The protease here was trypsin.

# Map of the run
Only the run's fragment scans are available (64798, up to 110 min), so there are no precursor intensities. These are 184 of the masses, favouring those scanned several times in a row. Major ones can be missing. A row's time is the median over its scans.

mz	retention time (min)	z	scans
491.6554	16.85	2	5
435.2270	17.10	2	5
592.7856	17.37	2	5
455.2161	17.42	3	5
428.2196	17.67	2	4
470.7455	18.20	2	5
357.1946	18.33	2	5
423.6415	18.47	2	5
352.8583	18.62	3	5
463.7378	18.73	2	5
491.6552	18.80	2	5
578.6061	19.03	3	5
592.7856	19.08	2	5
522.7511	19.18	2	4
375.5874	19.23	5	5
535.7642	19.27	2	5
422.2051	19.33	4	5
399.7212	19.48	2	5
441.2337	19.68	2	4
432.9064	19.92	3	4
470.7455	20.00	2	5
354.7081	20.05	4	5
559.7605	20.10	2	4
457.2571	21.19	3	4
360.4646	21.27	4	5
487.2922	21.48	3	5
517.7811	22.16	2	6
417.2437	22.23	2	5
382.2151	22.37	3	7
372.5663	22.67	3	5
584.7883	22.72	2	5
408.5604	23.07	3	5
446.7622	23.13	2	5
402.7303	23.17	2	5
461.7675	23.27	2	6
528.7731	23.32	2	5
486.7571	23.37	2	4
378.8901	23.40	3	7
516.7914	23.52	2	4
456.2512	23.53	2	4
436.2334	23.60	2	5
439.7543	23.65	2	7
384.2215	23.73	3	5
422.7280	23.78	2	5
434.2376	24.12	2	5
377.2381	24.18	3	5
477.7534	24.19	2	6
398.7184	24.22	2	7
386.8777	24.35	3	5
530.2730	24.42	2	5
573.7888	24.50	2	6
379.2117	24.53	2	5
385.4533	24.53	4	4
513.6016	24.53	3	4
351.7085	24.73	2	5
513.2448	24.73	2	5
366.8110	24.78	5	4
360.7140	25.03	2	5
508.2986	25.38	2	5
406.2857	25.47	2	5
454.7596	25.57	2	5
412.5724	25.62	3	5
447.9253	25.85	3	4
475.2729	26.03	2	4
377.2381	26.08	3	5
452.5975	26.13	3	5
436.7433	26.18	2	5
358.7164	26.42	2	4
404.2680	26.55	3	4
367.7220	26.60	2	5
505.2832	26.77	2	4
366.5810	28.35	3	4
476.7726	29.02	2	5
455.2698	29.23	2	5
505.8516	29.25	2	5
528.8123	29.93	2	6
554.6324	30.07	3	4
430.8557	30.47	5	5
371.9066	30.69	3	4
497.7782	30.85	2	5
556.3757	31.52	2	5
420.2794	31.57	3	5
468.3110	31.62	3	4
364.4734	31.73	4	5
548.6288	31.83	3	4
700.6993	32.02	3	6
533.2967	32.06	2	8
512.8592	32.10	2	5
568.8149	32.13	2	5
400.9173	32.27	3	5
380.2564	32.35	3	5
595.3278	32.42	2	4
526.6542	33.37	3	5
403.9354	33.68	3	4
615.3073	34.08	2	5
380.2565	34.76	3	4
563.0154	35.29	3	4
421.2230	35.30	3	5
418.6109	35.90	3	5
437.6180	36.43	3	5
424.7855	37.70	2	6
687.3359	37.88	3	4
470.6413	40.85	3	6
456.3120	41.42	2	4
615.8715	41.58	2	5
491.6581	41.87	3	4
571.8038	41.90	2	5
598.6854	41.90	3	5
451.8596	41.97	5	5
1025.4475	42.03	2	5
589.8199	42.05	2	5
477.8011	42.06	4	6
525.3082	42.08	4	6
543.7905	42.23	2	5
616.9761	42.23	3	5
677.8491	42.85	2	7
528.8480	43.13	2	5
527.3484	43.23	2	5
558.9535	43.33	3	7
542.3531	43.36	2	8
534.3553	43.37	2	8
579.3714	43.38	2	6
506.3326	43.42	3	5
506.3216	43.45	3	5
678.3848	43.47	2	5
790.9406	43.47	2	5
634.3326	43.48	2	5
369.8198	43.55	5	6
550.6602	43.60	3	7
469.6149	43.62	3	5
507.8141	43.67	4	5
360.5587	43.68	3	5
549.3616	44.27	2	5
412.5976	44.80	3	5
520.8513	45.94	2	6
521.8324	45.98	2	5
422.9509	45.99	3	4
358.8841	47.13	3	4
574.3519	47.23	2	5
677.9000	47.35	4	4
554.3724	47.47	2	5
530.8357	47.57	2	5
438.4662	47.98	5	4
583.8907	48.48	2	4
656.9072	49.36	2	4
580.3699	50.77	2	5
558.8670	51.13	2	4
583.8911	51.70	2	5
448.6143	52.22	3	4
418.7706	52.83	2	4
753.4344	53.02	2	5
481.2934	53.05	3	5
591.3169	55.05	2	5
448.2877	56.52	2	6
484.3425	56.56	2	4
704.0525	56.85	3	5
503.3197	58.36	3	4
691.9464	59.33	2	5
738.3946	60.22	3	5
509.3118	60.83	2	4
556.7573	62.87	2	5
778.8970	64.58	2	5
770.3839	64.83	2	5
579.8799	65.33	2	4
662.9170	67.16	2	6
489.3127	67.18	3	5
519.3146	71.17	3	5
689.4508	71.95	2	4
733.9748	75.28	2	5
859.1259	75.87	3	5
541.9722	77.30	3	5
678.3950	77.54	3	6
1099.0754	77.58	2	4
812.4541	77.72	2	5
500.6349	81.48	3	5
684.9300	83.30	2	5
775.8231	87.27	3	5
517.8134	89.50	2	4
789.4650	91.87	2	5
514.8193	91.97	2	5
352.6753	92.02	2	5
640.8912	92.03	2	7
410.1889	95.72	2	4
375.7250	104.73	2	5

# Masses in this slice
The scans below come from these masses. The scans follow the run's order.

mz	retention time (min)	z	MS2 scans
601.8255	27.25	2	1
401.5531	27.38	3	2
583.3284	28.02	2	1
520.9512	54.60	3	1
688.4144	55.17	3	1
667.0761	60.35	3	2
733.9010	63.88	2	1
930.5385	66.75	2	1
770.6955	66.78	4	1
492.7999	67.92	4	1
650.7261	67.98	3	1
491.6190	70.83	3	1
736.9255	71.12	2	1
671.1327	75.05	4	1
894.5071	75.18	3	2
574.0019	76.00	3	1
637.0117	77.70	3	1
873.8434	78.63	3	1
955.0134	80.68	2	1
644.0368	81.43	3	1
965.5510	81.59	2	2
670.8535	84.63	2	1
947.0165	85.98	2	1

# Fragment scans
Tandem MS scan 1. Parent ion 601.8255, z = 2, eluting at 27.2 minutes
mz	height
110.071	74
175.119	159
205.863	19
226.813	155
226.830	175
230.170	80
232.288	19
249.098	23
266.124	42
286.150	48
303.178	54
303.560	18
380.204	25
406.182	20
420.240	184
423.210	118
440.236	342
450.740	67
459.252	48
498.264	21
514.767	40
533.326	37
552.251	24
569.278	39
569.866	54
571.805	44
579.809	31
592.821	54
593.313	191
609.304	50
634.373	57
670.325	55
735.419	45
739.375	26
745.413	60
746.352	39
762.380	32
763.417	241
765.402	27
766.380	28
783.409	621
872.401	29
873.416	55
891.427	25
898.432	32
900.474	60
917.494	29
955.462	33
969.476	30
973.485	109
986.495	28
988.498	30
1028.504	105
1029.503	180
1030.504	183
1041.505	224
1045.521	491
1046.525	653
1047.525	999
Best match: (+304.21)-DLTEHQR (0.99)
Peak annotations:
Imm-H 110.071
y1 175.119
y2-NH3 286.150
y2 303.178
b1 420.240
y3-NH3 423.210
y3 440.236
b5^2 450.740
b6^2 514.767
b2 533.326
y4-NH3 552.251
y4 569.278
p-H2O^2 592.821
p-NH3^2 593.313
b3 634.373
y5 670.325
a4 735.419
b4 763.417
y6-H2O 765.402
y6-NH3 766.380
y6 783.409
b5 900.474

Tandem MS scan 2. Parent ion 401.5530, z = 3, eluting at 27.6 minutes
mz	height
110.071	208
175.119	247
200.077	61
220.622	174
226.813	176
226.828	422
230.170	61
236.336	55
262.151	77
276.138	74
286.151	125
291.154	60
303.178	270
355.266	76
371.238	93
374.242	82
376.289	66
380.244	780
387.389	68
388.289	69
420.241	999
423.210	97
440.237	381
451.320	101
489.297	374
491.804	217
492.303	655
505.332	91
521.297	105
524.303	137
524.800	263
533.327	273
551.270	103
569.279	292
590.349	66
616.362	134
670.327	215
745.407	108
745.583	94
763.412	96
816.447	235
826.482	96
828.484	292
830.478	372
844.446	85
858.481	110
Same neutral mass as scan 1, at another charge and at about the same time. Recurring here: scan 1's b1, b2, b4, y1, y2, y3, y4 and y5.
Best match: (+304.21)-DLTEHQR (0.99)
Peak annotations:
Imm-H 110.071
y1 175.119
y3^2 220.622
y4-H2O^2 276.138
y2-NH3 286.151
y2 303.178
b1 420.241
y3-NH3 423.210
y3 440.237
a2 505.332
b2 533.327
y4-H2O 551.270
y4 569.279
b3-H2O 616.362
y5 670.327
b4-H2O 745.407
b4 763.412

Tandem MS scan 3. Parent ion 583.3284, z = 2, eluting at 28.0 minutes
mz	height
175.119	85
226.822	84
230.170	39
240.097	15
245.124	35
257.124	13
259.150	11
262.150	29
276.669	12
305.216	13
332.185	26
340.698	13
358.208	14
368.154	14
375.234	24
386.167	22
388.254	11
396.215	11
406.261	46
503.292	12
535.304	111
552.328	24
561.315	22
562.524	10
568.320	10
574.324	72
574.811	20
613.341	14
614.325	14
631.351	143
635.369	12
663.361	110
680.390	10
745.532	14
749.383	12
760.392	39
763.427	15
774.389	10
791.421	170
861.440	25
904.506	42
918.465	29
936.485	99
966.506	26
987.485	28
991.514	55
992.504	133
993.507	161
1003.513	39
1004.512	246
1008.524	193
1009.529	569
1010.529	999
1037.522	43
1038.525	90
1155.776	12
Best match: (+304.21)-TEQQISR (0.99)
Peak annotations:
y1 175.119
y2-NH3 245.124
y2 262.150
tag ion 305.216
y3-NH3 358.208
internal EQQ-H2O 368.154
y3 375.234
internal EQQ 386.167
b1 406.261
y4 503.292
b2 535.304
p-H2O^2 574.324
p-NH3^2 574.811
y5-H2O 613.341
y5-NH3 614.325
y5 631.351
a3 635.369
b3 663.361
y6 760.392
a4 763.427
b4-NH3 774.389
b4 791.421
b5 904.506

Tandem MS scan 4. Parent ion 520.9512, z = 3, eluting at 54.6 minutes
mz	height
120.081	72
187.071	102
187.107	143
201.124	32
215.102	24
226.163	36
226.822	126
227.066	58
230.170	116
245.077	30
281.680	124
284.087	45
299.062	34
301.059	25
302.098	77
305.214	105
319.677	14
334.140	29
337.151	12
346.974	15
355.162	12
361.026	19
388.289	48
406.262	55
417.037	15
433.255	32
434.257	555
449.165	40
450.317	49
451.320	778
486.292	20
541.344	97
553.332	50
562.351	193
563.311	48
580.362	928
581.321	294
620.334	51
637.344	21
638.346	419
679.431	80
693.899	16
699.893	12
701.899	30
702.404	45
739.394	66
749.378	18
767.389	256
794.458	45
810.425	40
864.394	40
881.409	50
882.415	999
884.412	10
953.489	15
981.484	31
Best match: (+304.21)-EFGEDVEK(+304.21) (0.99)
Peak annotations:
Imm-F 120.081
internal GE 187.071
internal DV-CO 187.107
internal DV 215.102
y1^2 226.163
internal ED-H2O 227.066
internal ED 245.077
y2-H2O^2 281.680
internal GED-H2O 284.087
internal GED 302.098
tag ion 305.214
internal FGE 334.140
a1 406.262
b1 434.257
internal FGED 449.165
y1 451.320
a2 553.332
y2-H2O 562.351
b2-H2O 563.311
y2 580.362
b2 581.321
b3-H2O 620.334
b3 638.346
y3 679.431
a4 739.394
b4-H2O 749.378
b4 767.389
y4 794.458
b5 882.415
a6 953.489
b6 981.484

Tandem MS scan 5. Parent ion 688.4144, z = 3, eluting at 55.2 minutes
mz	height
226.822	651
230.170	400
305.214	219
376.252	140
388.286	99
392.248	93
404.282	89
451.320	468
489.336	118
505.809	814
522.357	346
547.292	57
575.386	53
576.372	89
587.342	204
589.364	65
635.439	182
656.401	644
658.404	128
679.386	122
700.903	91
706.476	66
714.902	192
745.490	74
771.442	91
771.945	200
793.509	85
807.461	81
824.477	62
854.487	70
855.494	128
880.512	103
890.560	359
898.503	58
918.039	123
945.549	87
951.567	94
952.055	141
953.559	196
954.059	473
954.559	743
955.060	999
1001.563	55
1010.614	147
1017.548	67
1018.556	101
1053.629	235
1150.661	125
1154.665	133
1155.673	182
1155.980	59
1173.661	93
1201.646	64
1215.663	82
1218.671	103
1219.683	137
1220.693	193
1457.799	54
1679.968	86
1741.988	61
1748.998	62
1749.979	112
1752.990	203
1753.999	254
Best match: (+304.21)-SAK(+304.21)DYPSALAK(+304.21) (0.99)
Peak annotations:
tag ion 305.214
b1 392.248
y1 451.320
b4^2 505.809
y2 522.357
b5^2 587.342
y3 635.439
b7^2 679.386
y4 706.476
b8^2 714.902
b9^2 771.442
y5 793.509
y6 890.560
b4 1010.614
y7 1053.629
b5-H2O 1155.673
b5 1173.661

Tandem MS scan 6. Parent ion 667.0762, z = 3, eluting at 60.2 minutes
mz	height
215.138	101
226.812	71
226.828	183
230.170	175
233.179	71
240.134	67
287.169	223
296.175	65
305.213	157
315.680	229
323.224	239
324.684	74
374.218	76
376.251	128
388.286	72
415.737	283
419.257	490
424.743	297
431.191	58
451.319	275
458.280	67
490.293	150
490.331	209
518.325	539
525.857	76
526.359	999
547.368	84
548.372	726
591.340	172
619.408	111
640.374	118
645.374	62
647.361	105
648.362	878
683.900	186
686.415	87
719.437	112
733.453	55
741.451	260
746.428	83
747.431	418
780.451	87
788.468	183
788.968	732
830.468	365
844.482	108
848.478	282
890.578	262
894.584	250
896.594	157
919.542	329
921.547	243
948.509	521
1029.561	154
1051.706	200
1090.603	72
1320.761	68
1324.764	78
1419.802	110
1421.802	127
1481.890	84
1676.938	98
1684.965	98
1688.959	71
Best match: (+304.21)-NVPAFDPAK(+304.21)K(+304.21) (0.99)
Peak annotations:
tag ion 305.213
b1 419.257
internal PAFD 431.191
y1 451.319
a2 490.331
b2 518.325
y4^2 526.359
b4 686.415
y8^2 741.451
b6 948.509
y4 1051.706
y8 1481.890

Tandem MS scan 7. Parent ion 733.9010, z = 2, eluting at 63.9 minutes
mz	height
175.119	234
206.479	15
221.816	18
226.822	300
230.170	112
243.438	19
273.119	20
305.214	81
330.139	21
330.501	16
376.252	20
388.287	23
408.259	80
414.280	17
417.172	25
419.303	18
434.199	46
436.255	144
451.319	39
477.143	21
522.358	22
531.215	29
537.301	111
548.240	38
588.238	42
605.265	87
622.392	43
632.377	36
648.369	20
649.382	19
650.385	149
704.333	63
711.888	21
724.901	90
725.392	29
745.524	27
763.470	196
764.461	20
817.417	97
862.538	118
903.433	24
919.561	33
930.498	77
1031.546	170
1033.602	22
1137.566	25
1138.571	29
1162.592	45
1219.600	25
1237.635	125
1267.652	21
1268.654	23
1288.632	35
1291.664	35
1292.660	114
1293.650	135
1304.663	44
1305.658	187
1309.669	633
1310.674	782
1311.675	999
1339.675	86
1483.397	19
Best match: (+304.21)-MTILVGNSGDR (0.99)
Peak annotations:
y1 175.119
y2-NH3 273.119
tag ion 305.214
y3-NH3 330.139
a1 408.259
y4-NH3 417.172
y4 434.199
b1 436.255
y5-NH3 531.215
b2 537.301
y5 548.240
y6-NH3 588.238
y6 605.265
a3 622.392
b3-H2O 632.377
b3 650.385
y7 704.333
p-H2O^2 724.901
p-NH3^2 725.392
b4 763.470
y8 817.417
b5 862.538
b6 919.561
y9 930.498
y10 1031.546
b7 1033.602

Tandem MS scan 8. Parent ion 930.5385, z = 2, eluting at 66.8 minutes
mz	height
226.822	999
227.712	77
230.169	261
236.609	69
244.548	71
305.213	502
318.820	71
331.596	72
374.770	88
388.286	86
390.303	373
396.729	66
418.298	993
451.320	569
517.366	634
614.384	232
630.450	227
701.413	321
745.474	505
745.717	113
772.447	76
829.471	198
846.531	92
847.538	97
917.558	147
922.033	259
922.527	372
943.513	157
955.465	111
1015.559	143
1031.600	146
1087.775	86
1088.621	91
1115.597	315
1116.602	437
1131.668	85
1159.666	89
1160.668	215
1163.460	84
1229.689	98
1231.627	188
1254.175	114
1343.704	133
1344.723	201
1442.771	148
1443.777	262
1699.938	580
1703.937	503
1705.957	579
Best match: (+304.21)-IVLDTANGASYK(+304.21) (0.99)
Peak annotations:
tag ion 305.213
a1 390.303
b1 418.298
y1 451.320
b2 517.366
y2 614.384
b3 630.450
y3 701.413
b4 745.474
y4 772.447
y5 829.471
b5 846.531
b5 iso1 847.538
b6 917.558
y6 943.513
b7 1031.600
b8 1088.621
y8 1115.597
y8 iso1 1116.602
a9 1131.668
b9 1159.666
y10 1343.704
y11 1442.771

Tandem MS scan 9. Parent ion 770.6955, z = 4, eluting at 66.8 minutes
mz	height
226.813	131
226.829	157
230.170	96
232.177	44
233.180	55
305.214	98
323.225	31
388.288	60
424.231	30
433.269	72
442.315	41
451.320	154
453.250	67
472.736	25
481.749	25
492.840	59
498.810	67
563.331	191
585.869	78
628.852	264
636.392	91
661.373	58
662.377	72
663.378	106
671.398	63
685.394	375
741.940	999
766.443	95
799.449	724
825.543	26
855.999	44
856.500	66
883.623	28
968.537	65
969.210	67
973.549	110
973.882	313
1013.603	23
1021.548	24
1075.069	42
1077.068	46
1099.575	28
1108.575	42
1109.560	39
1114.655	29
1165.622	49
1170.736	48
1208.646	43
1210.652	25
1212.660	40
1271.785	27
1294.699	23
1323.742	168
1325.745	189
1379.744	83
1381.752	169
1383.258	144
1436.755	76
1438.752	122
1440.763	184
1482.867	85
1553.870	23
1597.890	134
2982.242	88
Best match: (+304.21)-QK(+304.21)MEMLIDPNTGETK(+304.21)K(+304.21) (0.99)
Peak annotations:
tag ion 305.214
b1 433.269
y2^2 442.315
y1 451.320
y3^2 492.840
b3^2 498.810
b4^2 563.331
y5^2 585.869
b5^2 628.852
y6^2 636.392
b6^2 685.394
b7^2 741.940
p-NH3^4 766.443
b8^2 799.449
y10^2 855.999
y10^2 iso1 856.500
y2 883.623
y14-NH3^2 1099.575
y5 1170.736
y6 1271.785
b7 1482.867
b8 1597.890

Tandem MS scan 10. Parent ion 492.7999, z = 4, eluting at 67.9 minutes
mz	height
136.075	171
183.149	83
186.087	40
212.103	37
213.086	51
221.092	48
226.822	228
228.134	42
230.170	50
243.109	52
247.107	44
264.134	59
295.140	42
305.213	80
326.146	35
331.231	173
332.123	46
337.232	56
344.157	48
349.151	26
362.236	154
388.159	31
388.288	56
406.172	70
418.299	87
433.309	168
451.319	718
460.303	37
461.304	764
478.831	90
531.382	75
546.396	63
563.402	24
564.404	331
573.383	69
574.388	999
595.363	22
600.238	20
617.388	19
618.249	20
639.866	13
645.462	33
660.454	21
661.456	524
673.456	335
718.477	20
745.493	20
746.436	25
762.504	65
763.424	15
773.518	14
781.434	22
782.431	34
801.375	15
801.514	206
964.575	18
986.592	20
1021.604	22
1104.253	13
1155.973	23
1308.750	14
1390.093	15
Best match: (+304.21)-GVIVQYGGQTPLK(+304.21) (0.99)
Peak annotations:
Imm-Y 136.075
internal GQ 186.087
internal YG 221.092
internal VQ 228.134
internal GGQ 243.109
tag ion 305.213
y3^2 331.231
internal GGQT 344.157
internal QYG 349.151
b1 362.236
internal QYGG 406.172
a2 433.309
y1 451.319
b2 461.304
a3 546.396
y2 564.404
b3 574.388
a4 645.462
y3 661.456
b4 673.456
y4 762.504
a5 773.518
b5 801.514
b6 964.575
y7-H2O 986.592
b7 1021.604

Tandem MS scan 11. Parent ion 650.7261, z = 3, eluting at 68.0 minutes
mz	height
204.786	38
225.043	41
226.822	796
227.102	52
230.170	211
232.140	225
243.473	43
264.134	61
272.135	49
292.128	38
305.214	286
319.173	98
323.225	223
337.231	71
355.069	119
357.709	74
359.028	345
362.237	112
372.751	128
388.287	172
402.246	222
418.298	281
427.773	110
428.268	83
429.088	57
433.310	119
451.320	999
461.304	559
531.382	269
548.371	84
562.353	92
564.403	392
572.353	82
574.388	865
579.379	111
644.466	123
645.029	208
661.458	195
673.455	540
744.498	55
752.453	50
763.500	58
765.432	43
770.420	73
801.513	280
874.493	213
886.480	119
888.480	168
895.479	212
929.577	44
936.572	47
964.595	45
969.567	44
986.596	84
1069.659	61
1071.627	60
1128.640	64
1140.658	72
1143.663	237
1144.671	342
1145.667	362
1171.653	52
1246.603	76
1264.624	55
Relative to scan 10, this peptide measures about 18.01 Da lighter. The peaks in common include that scan's b1, b2, b3, b4, b5, y1, y2 and y3. Moved by the same mass: scan 10's y4 to 744.498.
Best match: (+304.21)-GVIVQYGGQT(-18.01)PLK(+304.21) (0.90)
Peak annotations:
internal QY-CO 264.134
internal QY 292.128
tag ion 305.214
b1 362.237
y4^2 372.751
y5-H2O^2 427.773
y5-NH3^2 428.268
a2 433.310
y1 451.320
b2 461.304
y2 564.403
b3 574.388
y3 661.458
b4 673.455
y4 744.498
b5 801.513
y6 929.577
y7-NH3 969.567
y7 986.596

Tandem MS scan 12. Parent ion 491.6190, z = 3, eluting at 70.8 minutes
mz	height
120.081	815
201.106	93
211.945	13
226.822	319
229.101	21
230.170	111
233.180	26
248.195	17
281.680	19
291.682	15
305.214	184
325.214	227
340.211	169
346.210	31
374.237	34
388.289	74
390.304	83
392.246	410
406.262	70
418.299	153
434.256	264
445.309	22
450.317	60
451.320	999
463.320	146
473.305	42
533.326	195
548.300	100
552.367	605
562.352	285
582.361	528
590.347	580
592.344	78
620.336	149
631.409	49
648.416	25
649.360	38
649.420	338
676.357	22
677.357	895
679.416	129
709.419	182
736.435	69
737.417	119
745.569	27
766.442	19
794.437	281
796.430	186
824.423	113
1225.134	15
Best match: (+304.21)-IDGFGPMK(+304.21) (0.99)
Peak annotations:
Imm-F 120.081
internal PM-CO 201.106
internal PM 229.101
y2^2 291.682
tag ion 305.214
y3^2 340.211
a1 390.304
b1 418.299
y1 451.320
b2 533.326
a3 562.352
y2 582.361
b3 590.347
y3 679.416
a4 709.419
y4 736.435
b4 737.417
a5 766.442
b5 794.437

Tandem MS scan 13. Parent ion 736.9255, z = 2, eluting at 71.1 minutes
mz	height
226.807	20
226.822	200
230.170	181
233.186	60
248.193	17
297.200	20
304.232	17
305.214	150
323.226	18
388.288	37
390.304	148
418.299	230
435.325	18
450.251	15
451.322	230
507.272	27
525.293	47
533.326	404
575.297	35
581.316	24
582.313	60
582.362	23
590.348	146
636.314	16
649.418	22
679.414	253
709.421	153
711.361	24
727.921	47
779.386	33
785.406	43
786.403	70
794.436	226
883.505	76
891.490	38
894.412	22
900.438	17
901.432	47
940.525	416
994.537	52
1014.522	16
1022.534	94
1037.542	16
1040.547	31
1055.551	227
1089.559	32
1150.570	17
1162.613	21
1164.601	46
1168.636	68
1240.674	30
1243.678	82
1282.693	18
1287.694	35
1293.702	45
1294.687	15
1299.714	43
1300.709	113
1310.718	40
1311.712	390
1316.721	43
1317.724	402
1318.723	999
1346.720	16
The same neutral mass as scan 12, in a different charge state and at about the same time. The peaks in common include that scan's b1, b2, b3, b5, y1, y2 and y3.
Best match: (+304.21)-IDGFGPMK(+304.21) (0.99)
Peak annotations:
tag ion 305.214
a1 390.304
b1 418.299
y1 451.322
b2 533.326
y2 582.362
b3 590.348
y3 679.414
p-H2O^2 727.921
b5 794.436
y5 883.505
b6 891.490
y6 940.525
a7 994.537
b7 1022.534
y7-H2O 1037.542
y7 1055.551

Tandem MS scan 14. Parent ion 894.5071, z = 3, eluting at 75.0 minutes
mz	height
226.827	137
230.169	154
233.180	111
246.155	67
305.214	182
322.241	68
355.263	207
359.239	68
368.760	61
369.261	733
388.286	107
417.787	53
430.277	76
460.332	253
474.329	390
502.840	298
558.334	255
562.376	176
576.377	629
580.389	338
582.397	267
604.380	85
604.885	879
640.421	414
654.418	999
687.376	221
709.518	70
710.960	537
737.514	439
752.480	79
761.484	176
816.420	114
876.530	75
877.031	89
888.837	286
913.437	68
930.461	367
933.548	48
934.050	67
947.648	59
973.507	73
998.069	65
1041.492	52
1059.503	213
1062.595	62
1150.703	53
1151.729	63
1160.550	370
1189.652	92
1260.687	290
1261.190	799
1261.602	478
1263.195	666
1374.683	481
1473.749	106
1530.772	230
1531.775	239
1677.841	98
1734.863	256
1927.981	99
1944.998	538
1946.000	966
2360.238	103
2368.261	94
Best match: (+304.21)-K(+304.21)PIGFGVLTTENEEQALAR (0.99)
Peak annotations:
y2 246.155
tag ion 305.214
y3 359.239
b1^2 369.261
b2^2 417.787
y4 430.277
b3^2 474.329
b4^2 502.840
y5 558.334
b5^2 576.377
b6^2 604.885
b7^2 654.418
y6 687.376
a1 709.518
b8^2 710.960
b1 737.514
b9-H2O^2 752.480
b9^2 761.484
y7 816.420
b11^2 876.530
b11^2 iso1 877.031
p-NH3^3 888.837
y8-NH3 913.437
y8 930.461
b12^2 933.548
b12^2 iso1 934.050
b3 947.648
b13^2 998.069
y9-H2O 1041.492
y9 1059.503
b14^2 1062.595
y10 1160.550
y11 1261.602
y12 1374.683
y13 1473.749
y14 1530.772
y14 iso1 1531.775
y15 1677.841
y16 1734.863
y18-NH3 1927.981
y18 1944.998
y18 iso1 1946.000

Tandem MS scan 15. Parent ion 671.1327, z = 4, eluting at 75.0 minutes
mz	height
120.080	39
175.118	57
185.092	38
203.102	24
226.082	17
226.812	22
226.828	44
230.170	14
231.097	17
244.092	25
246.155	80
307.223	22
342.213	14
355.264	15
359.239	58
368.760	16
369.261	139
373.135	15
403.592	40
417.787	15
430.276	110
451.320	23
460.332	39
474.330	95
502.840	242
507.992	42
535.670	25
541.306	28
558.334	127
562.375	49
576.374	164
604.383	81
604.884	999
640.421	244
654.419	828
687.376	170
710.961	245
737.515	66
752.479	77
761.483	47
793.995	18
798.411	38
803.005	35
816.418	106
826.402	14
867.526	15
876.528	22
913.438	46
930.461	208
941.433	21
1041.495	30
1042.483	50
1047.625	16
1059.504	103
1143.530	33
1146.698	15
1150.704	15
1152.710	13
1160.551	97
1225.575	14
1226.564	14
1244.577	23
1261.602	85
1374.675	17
Same neutral mass as scan 14, in a different charge state and at about the same time. The peaks in common include that scan's y5, y6, y7, y8, y9, y10, y11 and y12.
Best match: (+304.21)-K(+304.21)PIGFGVLTTENEEQALAR (0.99)
Peak annotations:
Imm-F 120.080
y1 175.118
internal TT-H2O 185.092
internal TT 203.102
internal EN-H2O 226.082
internal TE 231.097
internal EN 244.092
y2 246.155
y3-NH3 342.213
y3 359.239
b1^2 369.261
internal ENE 373.135
b2^2 417.787
y4 430.276
b3^2 474.330
b4^2 502.840
y5-NH3 541.306
y5 558.334
b5^2 576.374
b6^2 604.884
b7^2 654.419
y6 687.376
b8^2 710.961
b1 737.515
b9-H2O^2 752.479
b9^2 761.483
y7-H2O 798.411
b10-H2O^2 803.005
y7 816.418
b11-H2O^2 867.526
b11^2 876.528
y8-NH3 913.438
y8 930.461
y9-H2O 1041.495
y9-NH3 1042.483
y9 1059.504
y10-NH3 1143.530
y10 1160.551
y11-NH3 1244.577
y11 1261.602
y12 1374.675

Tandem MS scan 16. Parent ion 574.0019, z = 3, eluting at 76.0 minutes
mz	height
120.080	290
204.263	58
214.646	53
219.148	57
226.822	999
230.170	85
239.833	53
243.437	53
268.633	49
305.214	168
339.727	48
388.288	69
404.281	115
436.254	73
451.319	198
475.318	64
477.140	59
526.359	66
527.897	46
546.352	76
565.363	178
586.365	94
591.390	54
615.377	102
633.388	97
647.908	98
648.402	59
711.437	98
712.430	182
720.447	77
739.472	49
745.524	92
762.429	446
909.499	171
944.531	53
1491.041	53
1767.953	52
Best match: (+304.21)-VAASEFVFNK(+304.21) (0.99)
Peak annotations:
Imm-F 120.080
tag ion 305.214
b1 404.281
y1 451.319
b2 475.318
b3 546.352
y2 565.363
b4-H2O 615.377
b4 633.388
y3 712.430
b5 762.429
b6 909.499

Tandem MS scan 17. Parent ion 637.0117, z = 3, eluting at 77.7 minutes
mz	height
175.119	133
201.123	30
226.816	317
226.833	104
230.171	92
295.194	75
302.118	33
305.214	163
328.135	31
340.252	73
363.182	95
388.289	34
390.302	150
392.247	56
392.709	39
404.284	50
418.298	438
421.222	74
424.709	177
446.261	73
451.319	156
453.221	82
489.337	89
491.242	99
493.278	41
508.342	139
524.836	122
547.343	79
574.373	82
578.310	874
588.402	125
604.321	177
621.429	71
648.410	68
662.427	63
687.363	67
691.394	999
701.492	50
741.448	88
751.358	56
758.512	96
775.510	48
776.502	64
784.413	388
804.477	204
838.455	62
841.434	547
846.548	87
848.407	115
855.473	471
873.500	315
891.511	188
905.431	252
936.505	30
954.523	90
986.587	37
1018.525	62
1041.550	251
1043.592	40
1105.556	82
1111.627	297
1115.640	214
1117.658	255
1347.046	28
Best match: (+304.21)-SADLISIGPM(+15.99)LQGMR (0.99)
Peak annotations:
y1 175.119
internal IS 201.123
internal GPM(+15.99) 302.118
tag ion 305.214
y3 363.182
b1 392.247
y7-CH4SO^2 392.709
y8-CH4SO^2 421.222
y7^2 424.709
y8^2 453.221
y4 491.242
b3 578.310
y5 604.321
y6-CH4SO 687.363
b4 691.394
y6 751.358
y7-CH4SO 784.413
b5 804.477
y8-CH4SO 841.434
y7 848.407
b6-H2O 873.500
b6 891.511
y8 905.431
y9-CH4SO 954.523
b7-H2O 986.587
y9 1018.525
y10-CH4SO 1041.550
b8-H2O 1043.592
y10 1105.556

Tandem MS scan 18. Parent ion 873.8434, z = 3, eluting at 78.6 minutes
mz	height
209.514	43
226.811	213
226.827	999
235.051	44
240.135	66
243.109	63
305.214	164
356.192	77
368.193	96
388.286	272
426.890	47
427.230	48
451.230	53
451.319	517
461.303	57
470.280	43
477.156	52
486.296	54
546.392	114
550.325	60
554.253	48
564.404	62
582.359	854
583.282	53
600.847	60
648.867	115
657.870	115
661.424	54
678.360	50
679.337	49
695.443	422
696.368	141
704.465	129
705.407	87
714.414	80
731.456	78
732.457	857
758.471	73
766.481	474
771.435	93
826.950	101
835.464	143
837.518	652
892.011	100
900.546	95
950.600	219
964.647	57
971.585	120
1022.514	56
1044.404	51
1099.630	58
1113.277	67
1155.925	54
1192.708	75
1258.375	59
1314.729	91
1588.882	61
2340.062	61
Best match: ADLK(+304.21)PAAQTNINQLAAIMK(+304.21) (0.99)
Peak annotations:
internal PAA 240.135
internal NQ 243.109
tag ion 305.214
internal INQ 356.192
internal PAAQ 368.193
internal NQLA 427.230
y1 451.319
b7^2 486.296
internal LK(+304.21) 546.392
b8^2 550.325
y2 582.359
internal PAAQTN 583.282
b9^2 600.847
b10-H2O^2 648.867
b10^2 657.870
internal DLK(+304.21) 661.424
y3 695.443
a4 704.465
b11-H2O^2 705.407
b11^2 714.414
b4 732.457
internal DLK(+304.21)P 758.471
y4 766.481
b12^2 771.435
b13-NH3^2 826.950
b13^2 835.464
y5 837.518
b14^2 892.011
b6 900.546
y6 950.600
b7 971.585
y8 1192.708
b10 1314.729

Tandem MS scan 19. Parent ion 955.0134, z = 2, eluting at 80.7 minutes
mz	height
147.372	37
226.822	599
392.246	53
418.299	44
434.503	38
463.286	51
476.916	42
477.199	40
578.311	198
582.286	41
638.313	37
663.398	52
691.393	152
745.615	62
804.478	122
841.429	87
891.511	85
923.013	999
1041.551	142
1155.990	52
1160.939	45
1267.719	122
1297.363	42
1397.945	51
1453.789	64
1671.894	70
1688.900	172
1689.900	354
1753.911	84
Best match: (+304.21)-SADLISIGPMLQGM(+15.99)R (0.45); or (+304.21)-SADLISIGPM(+15.99)LQGMR (0.40)
Peak annotations (best match):
b1 392.246
b2 463.286
b3 578.311
a4 663.398
b4 691.393
b5 804.478
y8-CH4SO 841.429
b6 891.511
p-CH4SO^2 923.013
y10-CH4SO 1041.551
y12-CH4SO 1267.719
y14-CH4SO 1453.789

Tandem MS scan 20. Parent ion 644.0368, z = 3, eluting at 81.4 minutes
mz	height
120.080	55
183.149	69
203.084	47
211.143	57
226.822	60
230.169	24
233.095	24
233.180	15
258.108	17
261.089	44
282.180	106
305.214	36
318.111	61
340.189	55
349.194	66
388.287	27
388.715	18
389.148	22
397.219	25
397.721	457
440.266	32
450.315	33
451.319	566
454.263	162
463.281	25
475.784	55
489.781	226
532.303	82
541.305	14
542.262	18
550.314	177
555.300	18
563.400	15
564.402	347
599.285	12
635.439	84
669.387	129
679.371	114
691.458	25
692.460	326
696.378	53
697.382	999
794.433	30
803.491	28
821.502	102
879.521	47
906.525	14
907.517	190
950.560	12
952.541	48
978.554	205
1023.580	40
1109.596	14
Best match: (+304.21)-GTSFPIAMEGALK(+304.21) (0.99)
Peak annotations:
Imm-F 120.080
internal PI-CO 183.149
internal AM 203.084
internal PI 211.143
internal ME-CO 233.095
internal EGA 258.108
internal ME 261.089
internal PIA 282.180
tag ion 305.214
internal MEG 318.111
internal AMEG 389.148
y1 451.319
b2 463.281
b3-H2O 532.303
internal PIAME 542.262
b3 550.314
y2 564.402
internal PIAMEG 599.285
y3 635.439
a4 669.387
b4-H2O 679.371
y4 692.460
b4 697.382
b5 794.433
y5-H2O 803.491
y5 821.502
a6 879.521
b6 907.517
a7 950.560
y6 952.541
b7 978.554
y7 1023.580
b8 1109.596

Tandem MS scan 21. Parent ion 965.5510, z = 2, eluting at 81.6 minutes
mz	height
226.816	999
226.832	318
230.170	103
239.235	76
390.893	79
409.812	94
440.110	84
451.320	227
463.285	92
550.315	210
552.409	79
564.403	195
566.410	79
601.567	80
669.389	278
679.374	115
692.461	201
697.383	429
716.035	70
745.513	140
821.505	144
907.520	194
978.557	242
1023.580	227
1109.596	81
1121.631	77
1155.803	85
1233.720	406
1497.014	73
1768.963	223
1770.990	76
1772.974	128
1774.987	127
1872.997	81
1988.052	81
The same neutral mass as scan 20, at another charge and at about the same time. Recurring here: scan 20's b6, b7, b8, y1, y2, y4, y5 and y7.
Best match: (+304.21)-GTSFPIAMEGALK(+304.21) (0.99)
Peak annotations:
y1 451.320
b2 463.285
b3 550.315
y2 564.403
a4 669.389
b4-H2O 679.374
y4 692.461
b4 697.383
y5 821.505
b6 907.520
b7 978.557
y7 1023.580
b8 1109.596
y9 1233.720

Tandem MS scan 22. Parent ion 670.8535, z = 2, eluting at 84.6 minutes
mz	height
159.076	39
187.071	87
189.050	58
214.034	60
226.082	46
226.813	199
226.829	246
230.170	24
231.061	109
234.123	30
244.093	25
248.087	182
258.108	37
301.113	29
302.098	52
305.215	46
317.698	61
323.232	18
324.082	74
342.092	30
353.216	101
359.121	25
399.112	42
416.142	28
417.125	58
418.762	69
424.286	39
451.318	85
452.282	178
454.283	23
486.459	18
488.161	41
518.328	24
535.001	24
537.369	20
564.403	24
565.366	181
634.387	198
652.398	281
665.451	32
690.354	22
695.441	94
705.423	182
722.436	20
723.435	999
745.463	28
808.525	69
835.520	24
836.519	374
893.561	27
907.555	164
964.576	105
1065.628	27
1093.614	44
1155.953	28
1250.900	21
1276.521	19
Best match: (+304.21)-FLSALAGEND (0.99)
Peak annotations:
internal SA 159.076
internal GE 187.071
internal EN-H2O 226.082
y2-NH3 231.061
internal EN 244.093
y2 248.087
internal AGE 258.108
internal GEN 301.113
tag ion 305.215
y3-H2O 359.121
y4-H2O 416.142
y4-NH3 417.125
a1 424.286
b1 452.282
y5-NH3 488.161
a2 537.369
b2 565.366
b3-H2O 634.387
b3 652.398
a4 695.441
b4-H2O 705.423
b4 723.435
a5 808.525
b5 836.519
b6 907.555
b7 964.576
a8 1065.628
b8 1093.614

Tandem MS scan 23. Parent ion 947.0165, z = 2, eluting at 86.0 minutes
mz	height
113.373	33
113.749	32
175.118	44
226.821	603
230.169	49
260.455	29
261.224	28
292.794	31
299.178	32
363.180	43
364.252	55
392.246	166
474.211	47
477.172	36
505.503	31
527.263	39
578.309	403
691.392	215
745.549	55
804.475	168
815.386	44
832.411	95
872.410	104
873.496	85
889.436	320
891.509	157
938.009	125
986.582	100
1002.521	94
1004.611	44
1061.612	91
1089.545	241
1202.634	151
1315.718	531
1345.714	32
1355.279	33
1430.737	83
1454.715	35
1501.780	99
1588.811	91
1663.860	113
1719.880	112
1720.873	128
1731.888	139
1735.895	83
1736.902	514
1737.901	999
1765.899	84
Against scan 17, the neutral mass is about 15.99 Da lighter. Shared peaks include scan 17's b1, b3, b4, b5, b6, y1 and y3. Moved by the same mass: that scan's y7 to 832.411, y8 to 889.436, y9 to 1002.521, y10 to 1089.545.
Best match: (+304.21)-SADLISIGPMLQGMR (0.99)
Peak annotations:
y1 175.118
y3 363.180
a1 364.252
b1 392.246
y4-NH3 474.211
internal PMLQG 527.263
b3 578.309
b4 691.392
b5 804.475
y7-NH3 815.386
y7 832.411
y8-NH3 872.410
b6-H2O 873.496
y8 889.436
b6 891.509
p-H2O^2 938.009
b7-H2O 986.582
y9 1002.521
b8 1061.612
y10 1089.545
y11 1202.634
y12 1315.718
y13 1430.737
y14 1501.780

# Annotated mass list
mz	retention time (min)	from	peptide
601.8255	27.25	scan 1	(+304.21)-DLTEHQR
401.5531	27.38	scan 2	(+304.21)-DLTEHQR
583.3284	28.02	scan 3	(+304.21)-TEQQISR
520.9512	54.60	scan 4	(+304.21)-EFGEDVEK(+304.21)
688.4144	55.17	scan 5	(+304.21)-SAK(+304.21)DYPSALAK(+304.21)
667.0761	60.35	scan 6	(+304.21)-NVPAFDPAK(+304.21)K(+304.21)
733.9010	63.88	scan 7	(+304.21)-MTILVGNSGDR
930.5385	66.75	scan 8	(+304.21)-IVLDTANGASYK(+304.21)
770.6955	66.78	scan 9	(+304.21)-QK(+304.21)MEMLIDPNTGETK(+304.21)K(+304.21)
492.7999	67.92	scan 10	(+304.21)-GVIVQYGGQTPLK(+304.21)
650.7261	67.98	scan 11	(+304.21)-GVIVQYGGQT(-18.01)PLK(+304.21)
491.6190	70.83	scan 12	(+304.21)-IDGFGPMK(+304.21)
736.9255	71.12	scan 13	(+304.21)-IDGFGPMK(+304.21)
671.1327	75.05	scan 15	(+304.21)-K(+304.21)PIGFGVLTTENEEQALAR
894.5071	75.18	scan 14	(+304.21)-K(+304.21)PIGFGVLTTENEEQALAR
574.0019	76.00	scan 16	(+304.21)-VAASEFVFNK(+304.21)
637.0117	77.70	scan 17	(+304.21)-SADLISIGPM(+15.99)LQGMR
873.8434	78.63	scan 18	ADLK(+304.21)PAAQTNINQLAAIMK(+304.21)
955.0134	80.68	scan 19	(+304.21)-SADLISIGPMLQGM(+15.99)R (site uncertain)
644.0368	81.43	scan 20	(+304.21)-GTSFPIAMEGALK(+304.21)
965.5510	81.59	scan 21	(+304.21)-GTSFPIAMEGALK(+304.21)
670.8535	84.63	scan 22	(+304.21)-FLSALAGEND
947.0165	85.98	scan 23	(+304.21)-SADLISIGPMLQGMR